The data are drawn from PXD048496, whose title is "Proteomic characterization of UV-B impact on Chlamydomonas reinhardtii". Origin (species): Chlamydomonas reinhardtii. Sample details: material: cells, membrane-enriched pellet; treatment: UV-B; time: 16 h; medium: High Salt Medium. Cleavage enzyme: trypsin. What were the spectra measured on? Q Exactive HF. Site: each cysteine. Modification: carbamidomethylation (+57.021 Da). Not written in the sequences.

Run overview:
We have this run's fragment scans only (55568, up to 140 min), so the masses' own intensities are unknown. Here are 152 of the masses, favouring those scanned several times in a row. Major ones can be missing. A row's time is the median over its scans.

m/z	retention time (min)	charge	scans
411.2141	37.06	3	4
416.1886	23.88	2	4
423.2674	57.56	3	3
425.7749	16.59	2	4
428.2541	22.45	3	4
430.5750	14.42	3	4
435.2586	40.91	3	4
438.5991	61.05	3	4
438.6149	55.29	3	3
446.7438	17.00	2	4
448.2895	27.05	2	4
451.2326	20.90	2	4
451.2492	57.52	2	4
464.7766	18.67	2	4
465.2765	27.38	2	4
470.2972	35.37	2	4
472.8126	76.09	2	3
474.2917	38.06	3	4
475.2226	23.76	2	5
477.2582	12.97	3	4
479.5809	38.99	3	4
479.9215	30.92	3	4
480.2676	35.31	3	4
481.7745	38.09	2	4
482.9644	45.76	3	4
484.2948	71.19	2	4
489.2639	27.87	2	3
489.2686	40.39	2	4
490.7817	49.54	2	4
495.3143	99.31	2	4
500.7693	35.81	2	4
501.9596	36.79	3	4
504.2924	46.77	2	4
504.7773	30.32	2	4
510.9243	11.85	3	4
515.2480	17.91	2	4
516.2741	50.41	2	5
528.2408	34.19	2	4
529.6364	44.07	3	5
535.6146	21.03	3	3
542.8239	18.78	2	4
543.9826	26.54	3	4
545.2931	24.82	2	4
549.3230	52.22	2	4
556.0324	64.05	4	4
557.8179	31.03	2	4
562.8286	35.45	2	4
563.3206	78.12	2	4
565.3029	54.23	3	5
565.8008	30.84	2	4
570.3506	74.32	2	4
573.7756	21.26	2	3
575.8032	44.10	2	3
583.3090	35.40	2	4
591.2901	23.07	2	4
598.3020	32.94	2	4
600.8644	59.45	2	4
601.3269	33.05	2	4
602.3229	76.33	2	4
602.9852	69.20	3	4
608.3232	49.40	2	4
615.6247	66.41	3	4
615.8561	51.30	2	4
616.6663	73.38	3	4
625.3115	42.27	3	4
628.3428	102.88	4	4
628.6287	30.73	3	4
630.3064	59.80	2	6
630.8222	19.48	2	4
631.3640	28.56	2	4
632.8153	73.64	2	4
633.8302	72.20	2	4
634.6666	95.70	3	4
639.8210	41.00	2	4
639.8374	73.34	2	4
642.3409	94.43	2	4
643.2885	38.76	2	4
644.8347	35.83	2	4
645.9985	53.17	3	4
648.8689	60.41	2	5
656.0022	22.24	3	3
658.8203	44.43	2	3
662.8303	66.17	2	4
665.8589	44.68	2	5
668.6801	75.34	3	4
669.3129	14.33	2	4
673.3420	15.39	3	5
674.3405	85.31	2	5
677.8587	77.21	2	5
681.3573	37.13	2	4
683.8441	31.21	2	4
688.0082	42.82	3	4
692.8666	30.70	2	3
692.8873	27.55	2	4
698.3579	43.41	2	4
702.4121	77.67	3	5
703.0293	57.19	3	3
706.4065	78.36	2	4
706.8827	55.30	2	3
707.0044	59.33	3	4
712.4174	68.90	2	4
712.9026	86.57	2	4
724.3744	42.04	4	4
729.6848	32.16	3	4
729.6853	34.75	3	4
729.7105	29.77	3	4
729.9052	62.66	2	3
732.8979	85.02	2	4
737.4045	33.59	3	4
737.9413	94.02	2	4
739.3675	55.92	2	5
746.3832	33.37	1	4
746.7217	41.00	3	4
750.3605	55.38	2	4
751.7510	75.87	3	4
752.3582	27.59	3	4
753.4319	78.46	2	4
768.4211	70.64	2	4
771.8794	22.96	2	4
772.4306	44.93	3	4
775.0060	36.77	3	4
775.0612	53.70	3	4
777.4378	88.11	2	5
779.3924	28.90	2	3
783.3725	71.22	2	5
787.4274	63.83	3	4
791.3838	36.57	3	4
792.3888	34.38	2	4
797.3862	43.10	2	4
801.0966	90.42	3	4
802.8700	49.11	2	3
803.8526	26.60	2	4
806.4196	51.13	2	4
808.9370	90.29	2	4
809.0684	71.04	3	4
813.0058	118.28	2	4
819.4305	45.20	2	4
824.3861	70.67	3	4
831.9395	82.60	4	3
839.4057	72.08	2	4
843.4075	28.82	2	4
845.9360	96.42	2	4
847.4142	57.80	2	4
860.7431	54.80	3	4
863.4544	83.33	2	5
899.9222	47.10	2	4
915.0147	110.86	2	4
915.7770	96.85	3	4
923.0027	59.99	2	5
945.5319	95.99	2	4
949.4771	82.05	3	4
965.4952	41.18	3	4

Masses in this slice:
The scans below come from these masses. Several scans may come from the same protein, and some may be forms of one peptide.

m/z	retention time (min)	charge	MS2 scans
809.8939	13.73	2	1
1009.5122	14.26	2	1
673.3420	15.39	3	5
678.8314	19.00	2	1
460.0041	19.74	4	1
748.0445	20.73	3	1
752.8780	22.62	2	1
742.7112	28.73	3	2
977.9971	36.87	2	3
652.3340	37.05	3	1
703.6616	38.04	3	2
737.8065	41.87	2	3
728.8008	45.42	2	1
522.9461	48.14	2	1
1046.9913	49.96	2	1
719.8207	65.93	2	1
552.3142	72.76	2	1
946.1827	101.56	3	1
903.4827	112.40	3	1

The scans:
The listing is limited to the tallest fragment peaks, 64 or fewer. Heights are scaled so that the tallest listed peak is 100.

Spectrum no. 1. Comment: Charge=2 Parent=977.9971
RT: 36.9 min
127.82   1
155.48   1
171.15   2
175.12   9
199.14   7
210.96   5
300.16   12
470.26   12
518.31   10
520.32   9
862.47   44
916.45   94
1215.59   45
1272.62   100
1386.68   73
Fragment matches: 175.12 (y1 +R), 518.31 (y4 +MVL), 916.45 (y8), 1215.59 (y11 +PTT), 1272.62 (y12 +G), 1386.68 (y13 +N), 199.14 (b2 +VV), 171.15 (a2), 300.16 (internal-VEA)
Best candidate: VVVEAANGPTTPEGDMVLR (fairly high)
From: Glutamate dehydrogenase (CHLRE_05g232150v5, A0A2K3DS23)

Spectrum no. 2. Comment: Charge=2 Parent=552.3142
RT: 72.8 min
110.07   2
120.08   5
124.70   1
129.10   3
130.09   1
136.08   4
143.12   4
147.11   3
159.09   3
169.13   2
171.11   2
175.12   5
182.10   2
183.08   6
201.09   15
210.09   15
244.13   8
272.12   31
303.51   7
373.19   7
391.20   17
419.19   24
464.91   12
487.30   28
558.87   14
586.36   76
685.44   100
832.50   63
Fragment matches: 175.12 (y1 +R), 487.30 (y4 +ALQ), 586.36 (y5 +V), 685.44 (y6 +V), 832.50 (y7 +F), 201.09 (b2 +[+27.9949]-TA), 272.12 (b3 +A), 419.19 (b4 +F), 183.08 (b2-H2O), 244.13 (a3), 391.20 (a4), 143.12 (internal-VA-CO), 171.11 (internal-VA), 120.08 (immonium F)
Best candidate: [+27.9949]-TAAFVVALQR (fairly high)
From: Glutamate dehydrogenase (CHLRE_05g232150v5, A0A2K3DS23)

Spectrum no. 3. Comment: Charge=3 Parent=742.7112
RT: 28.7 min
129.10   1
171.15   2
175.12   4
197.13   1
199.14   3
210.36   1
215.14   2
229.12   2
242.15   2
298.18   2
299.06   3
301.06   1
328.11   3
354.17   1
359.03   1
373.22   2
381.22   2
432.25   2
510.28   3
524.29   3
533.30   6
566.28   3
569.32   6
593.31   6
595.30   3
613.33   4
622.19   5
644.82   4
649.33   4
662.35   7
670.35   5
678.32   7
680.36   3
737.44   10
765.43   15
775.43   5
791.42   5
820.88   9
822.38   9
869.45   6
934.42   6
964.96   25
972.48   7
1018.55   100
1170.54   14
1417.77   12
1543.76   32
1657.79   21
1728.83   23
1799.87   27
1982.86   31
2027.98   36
Compared with scan 1, the neutral mass is about 271.13 Da heavier. The peaks in common include scan 1's b2 and y1. Moved by the same mass: that scan's y12 to 1543.76 (y14 here), y13 to 1657.79 (y15 here).
Fragment matches: 175.12 (y1 +R), 644.82 (y11^2), 1543.76 (y14 +GPT), 1657.79 (y15 +N), 1728.83 (y16 +A), 1799.87 (y17 +A), 964.96 (y18^2 +E), 2027.98 (y19 +V), 199.14 (b2 +VV), 820.88 (y15-NH3^2), 171.15 (a2), 229.12 (internal-VE)
Best candidate: VVVEAANGPTTPEGDMVLRDR (fairly high)
From: Glutamate dehydrogenase (CHLRE_05g232150v5, A0A2K3DS23)
Likely co-fragmented peptide: ELDVDRLTGCDECETTGVR (3+, m/z 742.33): 432.25 (y4), 533.30 (y5), 662.35 (y6), 822.38 (y7), 1982.86 (y17)

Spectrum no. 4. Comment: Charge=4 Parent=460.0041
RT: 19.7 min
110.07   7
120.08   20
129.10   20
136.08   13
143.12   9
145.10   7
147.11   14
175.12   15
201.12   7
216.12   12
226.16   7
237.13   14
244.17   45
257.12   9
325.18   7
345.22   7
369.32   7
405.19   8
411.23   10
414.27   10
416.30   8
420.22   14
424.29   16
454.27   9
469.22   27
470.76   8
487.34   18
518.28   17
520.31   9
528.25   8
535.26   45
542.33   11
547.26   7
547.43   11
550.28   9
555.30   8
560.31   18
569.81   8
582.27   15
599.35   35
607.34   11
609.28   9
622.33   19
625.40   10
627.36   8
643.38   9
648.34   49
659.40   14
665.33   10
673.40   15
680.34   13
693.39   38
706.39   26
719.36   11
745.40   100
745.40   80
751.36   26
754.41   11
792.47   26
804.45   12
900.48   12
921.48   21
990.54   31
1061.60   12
Fragment matches: 147.11 (y1 +K), 244.17 (y2 +P), 414.27 (y4 +AV), 542.33 (y6 +GA), 599.35 (y7 +G), 693.39 (y14^2), 237.13 (b2 +HV), 990.54 (b10), 648.34 (b13^2 +FTG), 129.10 (y1-H2O), 226.16 (y2-H2O), 560.31 (b11-H2O^2), 257.12 (internal-GGAA), 411.23 (internal-PLAE), 110.07 (immonium H), 120.08 (immonium F)
Best candidate: HVASGKPLAEFTGGAAVPK (fairly high)
From: Glutamate dehydrogenase (CHLRE_05g232150v5, A0A2K3DS23)

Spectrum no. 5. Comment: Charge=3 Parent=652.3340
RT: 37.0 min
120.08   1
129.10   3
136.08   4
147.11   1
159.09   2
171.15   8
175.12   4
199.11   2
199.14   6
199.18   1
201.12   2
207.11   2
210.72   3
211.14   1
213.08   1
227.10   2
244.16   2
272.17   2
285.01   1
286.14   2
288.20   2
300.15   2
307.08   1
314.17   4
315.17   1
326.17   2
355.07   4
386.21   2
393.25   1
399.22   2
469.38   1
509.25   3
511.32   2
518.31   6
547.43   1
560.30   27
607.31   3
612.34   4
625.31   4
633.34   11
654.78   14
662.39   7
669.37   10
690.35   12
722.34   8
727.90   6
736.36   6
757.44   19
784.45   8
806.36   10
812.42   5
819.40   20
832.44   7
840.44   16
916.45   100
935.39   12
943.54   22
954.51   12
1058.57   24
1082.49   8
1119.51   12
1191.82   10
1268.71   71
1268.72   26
Same neutral mass as scan 1, in a different charge state and at about the same time. Recurring here: that scan's b2, y1, y4 and y8.
Fragment matches: 175.12 (y1 +R), 288.20 (y2 +L), 518.31 (y4 +MV), 633.34 (y5 +D), 690.35 (y6 +G), 819.40 (y7 +E), 916.45 (y8 +P), 509.25 (y9^2 +T), 199.14 (b2 +VV), 171.15 (a2), 300.15 (internal-VEA), 399.22 (internal-VVEA)
Best candidate: VVVEAANGPTTPEGDMVLR (high)
From: Glutamate dehydrogenase (CHLRE_05g232150v5, A0A2K3DS23)

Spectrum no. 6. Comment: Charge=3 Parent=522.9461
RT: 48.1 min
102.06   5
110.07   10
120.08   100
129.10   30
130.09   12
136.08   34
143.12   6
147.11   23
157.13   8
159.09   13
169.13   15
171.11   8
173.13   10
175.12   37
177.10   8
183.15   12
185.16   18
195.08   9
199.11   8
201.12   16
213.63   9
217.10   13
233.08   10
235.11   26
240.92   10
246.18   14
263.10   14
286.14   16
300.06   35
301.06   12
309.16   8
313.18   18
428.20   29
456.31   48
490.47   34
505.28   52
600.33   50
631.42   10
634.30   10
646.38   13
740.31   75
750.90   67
Fragment matches: -
Best candidate: unknown

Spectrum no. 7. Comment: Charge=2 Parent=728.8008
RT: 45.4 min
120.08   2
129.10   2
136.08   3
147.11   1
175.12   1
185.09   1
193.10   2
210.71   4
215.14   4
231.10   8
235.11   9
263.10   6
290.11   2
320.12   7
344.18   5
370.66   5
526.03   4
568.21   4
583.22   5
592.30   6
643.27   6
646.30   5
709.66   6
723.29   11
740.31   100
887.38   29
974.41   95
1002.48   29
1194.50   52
Fragment matches: 175.12 (y1 +R), 643.27 (y6), 740.31 (y7 +P), 370.66 (y7^2), 887.38 (y8 +F), 974.41 (y9 +S), 1194.50 (y11 +GY), 263.10 (b2 +DF), 320.12 (b3 +G), 723.29 (y7-NH3), 235.11 (a2), 120.08 (immonium F), 136.08 (immonium Y)
Best candidate: DFGYSFPCD[-18.0106]GPGR (fairly high)
From: Photosystem I P700 chlorophyll a apoprotein A2 (psaB, P09144)

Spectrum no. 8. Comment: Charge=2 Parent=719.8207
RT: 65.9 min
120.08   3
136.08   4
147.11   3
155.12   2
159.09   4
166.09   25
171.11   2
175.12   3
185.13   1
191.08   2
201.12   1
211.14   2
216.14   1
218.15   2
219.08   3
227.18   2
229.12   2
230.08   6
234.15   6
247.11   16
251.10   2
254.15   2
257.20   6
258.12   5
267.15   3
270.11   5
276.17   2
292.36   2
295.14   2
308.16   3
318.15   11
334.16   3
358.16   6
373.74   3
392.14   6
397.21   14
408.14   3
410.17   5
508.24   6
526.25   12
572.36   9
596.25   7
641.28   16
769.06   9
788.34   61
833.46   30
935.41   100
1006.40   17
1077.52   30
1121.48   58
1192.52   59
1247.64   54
Fragment matches: 147.11 (y1 +K), 234.15 (y2 +S), 397.21 (y3 +Y), 526.25 (y4 +E), 641.28 (y5 +D), 788.34 (y6 +F), 935.41 (y7 +F), 1121.48 (y8 +W), 1192.52 (y9 +A), 247.11 (b2 +VM[+15.9949]), 318.15 (b3 +A), 216.14 (y2-H2O), 508.24 (y4-H2O), 254.15 (b3-CH4SO), 191.08 (internal-M[+15.9949]A-CO), 219.08 (internal-M[+15.9949]A), 251.10 (internal-YS), 258.12 (internal-AW), 267.15 (internal-FF-CO), 295.14 (internal-FF), 334.16 (internal-WF), 392.14 (internal-FDE), 408.14 (internal-DEY), 410.17 (internal-FFD), 596.25 (internal-WFFD), 120.08 (immonium F), 136.08 (immonium Y), 159.09 (immonium W)
Best candidate: VM[+15.9949]AWFFDEYSK (high)
From: Glutamate dehydrogenase (CHLRE_05g232150v5, A0A2K3DS23)

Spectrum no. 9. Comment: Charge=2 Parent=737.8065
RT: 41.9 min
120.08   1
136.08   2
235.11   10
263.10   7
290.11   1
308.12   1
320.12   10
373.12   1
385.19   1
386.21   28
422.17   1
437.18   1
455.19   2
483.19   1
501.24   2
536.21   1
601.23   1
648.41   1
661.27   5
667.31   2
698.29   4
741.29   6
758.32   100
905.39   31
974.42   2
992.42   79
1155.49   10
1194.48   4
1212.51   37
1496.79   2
Compared with scan 7, this peptide measures about 18.01 Da heavier. Shared peaks include that scan's b2 and b3. Moved by the same mass: scan 7's y6 to 661.27, y7 to 758.32, y8 to 905.39, y9 to 992.42, y11 to 1212.51.
Fragment matches: 386.21 (y4), 501.24 (y5 +D), 661.27 (y6 +C), 758.32 (y7 +P), 905.39 (y8 +F), 992.42 (y9 +S), 1155.49 (y10 +Y), 1212.51 (y11 +G), 263.10 (b2 +DF), 320.12 (b3 +G), 483.19 (b4 +Y), 741.29 (y7-NH3), 235.11 (a2), 455.19 (a4), 290.11 (internal-GYS-H2O), 308.12 (internal-GYS), 373.12 (internal-PCD), 120.08 (immonium F), 136.08 (immonium Y)
Best candidate: DFGYSFPCDGPGR (high)
From: Photosystem I P700 chlorophyll a apoprotein A2 (psaB, P09144)

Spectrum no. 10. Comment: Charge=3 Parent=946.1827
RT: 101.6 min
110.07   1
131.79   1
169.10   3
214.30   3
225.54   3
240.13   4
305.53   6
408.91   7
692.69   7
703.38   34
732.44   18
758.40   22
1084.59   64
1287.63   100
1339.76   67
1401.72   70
Fragment matches: 758.40 (y7), 1084.59 (y11), 1339.76 (y14 +AAI), 703.38 (b6), 1287.63 (b11), 169.10 (internal-PA), 240.13 (internal-PAA), 110.07 (immonium H)
Best candidate: [-17.0265]-QDILLHPCDVLIPAAIGGVIGPEEAKK (low)
From: Glutamate dehydrogenase (CHLRE_05g232150v5, A0A2K3DS23), if the peptide is right

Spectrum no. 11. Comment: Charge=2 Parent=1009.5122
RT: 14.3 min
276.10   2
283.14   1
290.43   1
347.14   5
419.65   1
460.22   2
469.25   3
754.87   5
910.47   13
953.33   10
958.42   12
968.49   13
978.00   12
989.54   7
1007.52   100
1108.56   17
Fragment matches: 469.25 (y5), 910.47 (y10), 1007.52 (y11 +P), 276.10 (b2 +M[+15.9949]Q), 347.14 (b3 +A), 460.22 (b4 +I), 283.14 (b3-CH4SO)
Best candidate: M[+15.9949]QAILEAHTPPSGSLGAGHK (fairly high)
From: Photosystem I P700 chlorophyll a apoprotein A2 (psaB, P09144)

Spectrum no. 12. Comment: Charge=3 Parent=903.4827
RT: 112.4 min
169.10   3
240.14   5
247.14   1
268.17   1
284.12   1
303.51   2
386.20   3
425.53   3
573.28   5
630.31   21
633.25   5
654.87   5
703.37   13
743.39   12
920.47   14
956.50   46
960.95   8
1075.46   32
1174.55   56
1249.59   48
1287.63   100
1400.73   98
Fragment matches: 573.28 (y5), 630.31 (y6 +G), 743.39 (y7 +I), 956.50 (y10 +GGV), 654.87 (y14^2), 703.37 (b6), 1174.55 (b10), 1287.63 (b11 +L), 1400.73 (b12 +I), 169.10 (internal-PA), 240.14 (internal-PAA), 268.17 (internal-IGP), 284.12 (internal-GPE)
Best candidate: [-17.0265]-QDILLHPCDVLIPAAIGGVIGPEEAK (fairly high)
From: Glutamate dehydrogenase (CHLRE_05g232150v5, A0A2K3DS23)

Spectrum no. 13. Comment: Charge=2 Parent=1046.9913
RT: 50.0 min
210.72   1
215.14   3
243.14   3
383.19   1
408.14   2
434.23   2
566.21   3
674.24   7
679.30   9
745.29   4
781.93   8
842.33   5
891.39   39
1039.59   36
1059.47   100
Fragment matches: 434.23 (y4), 679.30 (y6 +MN), 891.39 (y8 +PD), 1059.47 (y10 +PA), 243.14 (b2 +EI), 215.14 (a2), 408.14 (internal-YED), 674.24 (internal-PDMNTD)
Best candidate: EIIGTYEDIPAPDMNTDAK (fairly high)
From: Glutamate dehydrogenase (CHLRE_05g232150v5, A0A2K3DS23)

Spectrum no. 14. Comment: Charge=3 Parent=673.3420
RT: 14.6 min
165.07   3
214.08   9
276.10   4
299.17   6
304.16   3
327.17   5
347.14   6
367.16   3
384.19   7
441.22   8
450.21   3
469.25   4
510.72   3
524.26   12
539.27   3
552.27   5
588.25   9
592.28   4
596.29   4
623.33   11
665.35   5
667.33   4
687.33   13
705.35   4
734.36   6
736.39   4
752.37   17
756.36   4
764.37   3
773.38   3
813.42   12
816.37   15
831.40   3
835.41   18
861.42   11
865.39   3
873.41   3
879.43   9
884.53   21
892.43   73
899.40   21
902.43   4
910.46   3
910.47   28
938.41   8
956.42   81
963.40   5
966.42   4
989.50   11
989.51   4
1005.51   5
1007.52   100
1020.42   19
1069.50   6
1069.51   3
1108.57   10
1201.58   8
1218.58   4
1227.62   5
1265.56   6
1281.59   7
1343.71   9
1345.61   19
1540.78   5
Same neutral mass as scan 11, in a different charge state and at about the same time. The peaks in common include that scan's b2, b3, y5, y10 and y11.
Fragment matches: 469.25 (y5), 813.42 (y9), 910.47 (y10 +P), 1007.52 (y11 +P), 1108.57 (y12 +T), 623.33 (y13^2 +H), 276.10 (b2 +M[+15.9949]Q), 347.14 (b3 +A), 773.38 (b7), 989.51 (y11-H2O), 1227.62 (y13-H2O), 1540.78 (y16-H2O), 756.36 (b7-NH3), 892.43 (b8-H2O), 667.33 (precursor-H2O^3), 299.17 (internal-LGAG)
Best candidate: M[+15.9949]QAILEAHTPPSGSLGAGHK (fairly high)
From: Photosystem I P700 chlorophyll a apoprotein A2 (psaB, P09144)

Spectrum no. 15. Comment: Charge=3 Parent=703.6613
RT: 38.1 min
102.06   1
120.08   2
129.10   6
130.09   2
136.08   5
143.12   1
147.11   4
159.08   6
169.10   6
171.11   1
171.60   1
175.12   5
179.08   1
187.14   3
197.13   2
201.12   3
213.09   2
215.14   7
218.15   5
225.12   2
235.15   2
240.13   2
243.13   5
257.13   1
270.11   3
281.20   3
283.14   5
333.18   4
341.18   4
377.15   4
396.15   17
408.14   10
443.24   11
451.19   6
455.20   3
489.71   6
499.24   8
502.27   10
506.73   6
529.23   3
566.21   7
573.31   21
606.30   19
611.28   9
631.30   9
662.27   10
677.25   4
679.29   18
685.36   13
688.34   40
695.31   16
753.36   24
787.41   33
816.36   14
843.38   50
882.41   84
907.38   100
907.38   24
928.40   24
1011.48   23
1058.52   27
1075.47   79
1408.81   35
Compared with scan 13, the neutral mass is about 15.99 Da heavier. The peaks in common include scan 13's b2. Shifted by that mass: that scan's y6 to 695.31, y8 to 907.38, y10 to 1075.47.
Fragment matches: 147.11 (y1 +K), 218.15 (y2 +A), 333.18 (y3 +D), 695.31 (y6 +M[+15.9949]NT), 907.38 (y8 +PD), 489.71 (y9^2 +A), 1075.47 (y10 +P), 243.13 (b2 +EI), 129.10 (y1-H2O), 130.09 (y1-NH3), 201.12 (y2-NH3), 843.38 (y8-CH4SO), 529.23 (y10-H2O^2), 225.12 (b2-H2O), 102.06 (a1), 215.14 (a2), 136.08 (immonium Y)
Best candidate: EIIGTYEDIPAPDM[+15.9949]NTDAK (fairly high)
From: Glutamate dehydrogenase (CHLRE_05g232150v5, A0A2K3DS23)

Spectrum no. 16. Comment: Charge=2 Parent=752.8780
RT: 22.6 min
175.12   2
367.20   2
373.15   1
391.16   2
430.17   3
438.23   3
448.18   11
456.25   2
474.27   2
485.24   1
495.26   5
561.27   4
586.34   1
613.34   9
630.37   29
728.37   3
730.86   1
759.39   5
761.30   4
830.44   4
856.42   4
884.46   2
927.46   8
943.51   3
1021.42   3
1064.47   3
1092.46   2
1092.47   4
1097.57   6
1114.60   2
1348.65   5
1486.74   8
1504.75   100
Fragment matches: 175.12 (y1 +R), 630.37 (y5), 1114.60 (y10), 391.16 (b3 +[+27.9949]-FSQ), 448.18 (b4 +G), 561.27 (b5 +L), 613.34 (y5-NH3), 728.37 (y6-NH3), 856.42 (y7-NH3), 927.46 (y8-NH3), 1097.57 (y10-NH3), 373.15 (b3-H2O), 430.17 (b4-H2O), 1504.75 (precursor), 456.25 (internal-PTTR)
Best candidate: [+27.9949]-FSQGLAQDPTTRR (low)
From: Photosystem I P700 chlorophyll a apoprotein A2 (psaB, P09144), if the peptide is right

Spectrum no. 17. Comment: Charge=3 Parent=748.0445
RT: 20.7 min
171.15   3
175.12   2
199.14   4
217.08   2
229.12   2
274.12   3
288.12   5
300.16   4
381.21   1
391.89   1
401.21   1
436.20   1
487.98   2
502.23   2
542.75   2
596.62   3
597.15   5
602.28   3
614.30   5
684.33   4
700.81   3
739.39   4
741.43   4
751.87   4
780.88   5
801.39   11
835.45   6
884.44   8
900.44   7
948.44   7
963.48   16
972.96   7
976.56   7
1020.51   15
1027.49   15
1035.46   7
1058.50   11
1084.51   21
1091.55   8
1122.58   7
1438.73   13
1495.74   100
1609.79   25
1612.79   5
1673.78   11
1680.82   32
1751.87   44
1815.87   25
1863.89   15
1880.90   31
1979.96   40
Relative to scan 3, this peptide measures about 16.00 Da heavier. Shared peaks include that scan's b2 and y1. Moved by the same mass, divided by the ion's charge: that scan's y15 to 1673.78, y17 to 1815.87, y18^2 to 972.96.
Fragment matches: 175.12 (y1 +R), 602.28 (y10^2), 751.87 (y13^2 +PTT), 1673.78 (y15 +NG), 1815.87 (y17 +AA), 972.96 (y18^2 +E), 199.14 (b2 +VV), 741.43 (y6-CH4SO), 1438.73 (y13-CH4SO), 1609.79 (y15-CH4SO), 1680.82 (y16-CH4SO), 1751.87 (y17-CH4SO), 1880.90 (y18-CH4SO), 171.15 (a2)
Best candidate: VVVEAANGPTTPEGDM[+15.9949]VLRDR (fairly high)
From: Glutamate dehydrogenase (CHLRE_05g232150v5, A0A2K3DS23)

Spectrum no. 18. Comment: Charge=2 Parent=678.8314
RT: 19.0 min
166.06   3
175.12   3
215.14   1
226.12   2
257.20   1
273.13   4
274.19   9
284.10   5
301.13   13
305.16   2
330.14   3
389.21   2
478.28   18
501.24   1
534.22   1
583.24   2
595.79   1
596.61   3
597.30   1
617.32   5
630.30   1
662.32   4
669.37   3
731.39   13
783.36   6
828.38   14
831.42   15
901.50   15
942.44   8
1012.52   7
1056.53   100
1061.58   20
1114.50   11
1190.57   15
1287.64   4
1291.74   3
Fragment matches: 175.12 (y1 +R), 274.19 (y2 +V), 389.21 (y3 +D), 617.32 (y5 +LD), 831.42 (y7 +VD), 1056.53 (y9 +PQ), 597.30 (y10^2 +H), 301.13 (b2 +YH), 273.13 (a2), 226.12 (internal-PQ)
Best candidate: YHPQVDLDDVR (high)
From: Glutamate dehydrogenase (CHLRE_05g232150v5, A0A2K3DS23)

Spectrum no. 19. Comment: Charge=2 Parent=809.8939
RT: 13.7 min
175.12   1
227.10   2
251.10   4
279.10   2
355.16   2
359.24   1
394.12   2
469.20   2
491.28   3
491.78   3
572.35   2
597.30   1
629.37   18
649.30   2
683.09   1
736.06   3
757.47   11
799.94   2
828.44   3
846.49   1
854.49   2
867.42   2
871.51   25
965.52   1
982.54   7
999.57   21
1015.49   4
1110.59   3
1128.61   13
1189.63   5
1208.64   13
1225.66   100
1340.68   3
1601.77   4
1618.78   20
Fragment matches: 175.12 (y1 +R), 359.24 (y3 +LA), 572.35 (y5 +NV), 629.37 (y6 +G), 757.47 (y7 +K), 871.51 (y8 +N), 999.57 (y9 +Q), 1128.61 (y10 +E), 1225.66 (y11 +P), 1340.68 (y12 +D), 279.10 (b2 +DY), 394.12 (b3 +D), 854.49 (y8-NH3), 982.54 (y9-NH3), 491.78 (y9-NH3^2), 1110.59 (y10-H2O), 1208.64 (y11-NH3), 251.10 (a2), 1618.78 (precursor), 227.10 (internal-PE), 355.16 (internal-PEQ), 469.20 (internal-PEQN)
Best candidate: DYDPEQNKGNVLAR (high)
From: Photosystem I P700 chlorophyll a apoprotein A2 (psaB, P09144)

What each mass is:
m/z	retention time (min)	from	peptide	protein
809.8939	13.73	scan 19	DYDPEQNKGNVLAR	psaB
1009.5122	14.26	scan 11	M[+15.9949]QAILEAHTPPSGSLGAGHK	psaB
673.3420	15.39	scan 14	M[+15.9949]QAILEAHTPPSGSLGAGHK	psaB
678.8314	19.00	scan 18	YHPQVDLDDVR	Glutamate dehydrogenase (A0A2K3DS23)
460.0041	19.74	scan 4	HVASGKPLAEFTGGAAVPK	Glutamate dehydrogenase (A0A2K3DS23)
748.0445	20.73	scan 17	VVVEAANGPTTPEGDM[+15.9949]VLRDR	Glutamate dehydrogenase (A0A2K3DS23)
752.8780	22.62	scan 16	[+27.9949]-FSQGLAQDPTTRR (only a guess)	psaB, if the peptide is right
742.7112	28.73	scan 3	VVVEAANGPTTPEGDMVLRDR	Glutamate dehydrogenase (A0A2K3DS23)
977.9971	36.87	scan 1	VVVEAANGPTTPEGDMVLR	Glutamate dehydrogenase (A0A2K3DS23)
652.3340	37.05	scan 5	VVVEAANGPTTPEGDMVLR	Glutamate dehydrogenase (A0A2K3DS23)
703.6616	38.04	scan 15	EIIGTYEDIPAPDM[+15.9949]NTDAK	Glutamate dehydrogenase (A0A2K3DS23)
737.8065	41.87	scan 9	DFGYSFPCDGPGR	psaB
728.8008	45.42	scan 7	DFGYSFPCD[-18.0106]GPGR	psaB
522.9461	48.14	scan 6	unknown	-
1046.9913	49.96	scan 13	EIIGTYEDIPAPDMNTDAK	Glutamate dehydrogenase (A0A2K3DS23)
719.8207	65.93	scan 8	VM[+15.9949]AWFFDEYSK	Glutamate dehydrogenase (A0A2K3DS23)
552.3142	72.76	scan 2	[+27.9949]-TAAFVVALQR	Glutamate dehydrogenase (A0A2K3DS23)
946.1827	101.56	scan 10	[-17.0265]-QDILLHPCDVLIPAAIGGVIGPEEAKK (uncertain)	Glutamate dehydrogenase (A0A2K3DS23), if the peptide is right
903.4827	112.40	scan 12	[-17.0265]-QDILLHPCDVLIPAAIGGVIGPEEAK	Glutamate dehydrogenase (A0A2K3DS23)

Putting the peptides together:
- Scans 1, 2, 3, 4, 5, 8, 12, 13, 15, 17 and 18: 8 peptides of Glutamate dehydrogenase (CHLRE_05g232150v5, A0A2K3DS23). These scans cover residues 108-118, 167-196, 294-338, 344-364 and 428-437 of its 448 residues. Scan 10 may belong here too.
- Scans 7, 9, 11, 14 and 19: 3 peptides of Photosystem I P700 chlorophyll a apoprotein A2 (psaB, P09144). These scans cover residues 302-321, 398-411 and 553-565 of its 735 residues. Scan 16 may belong here too.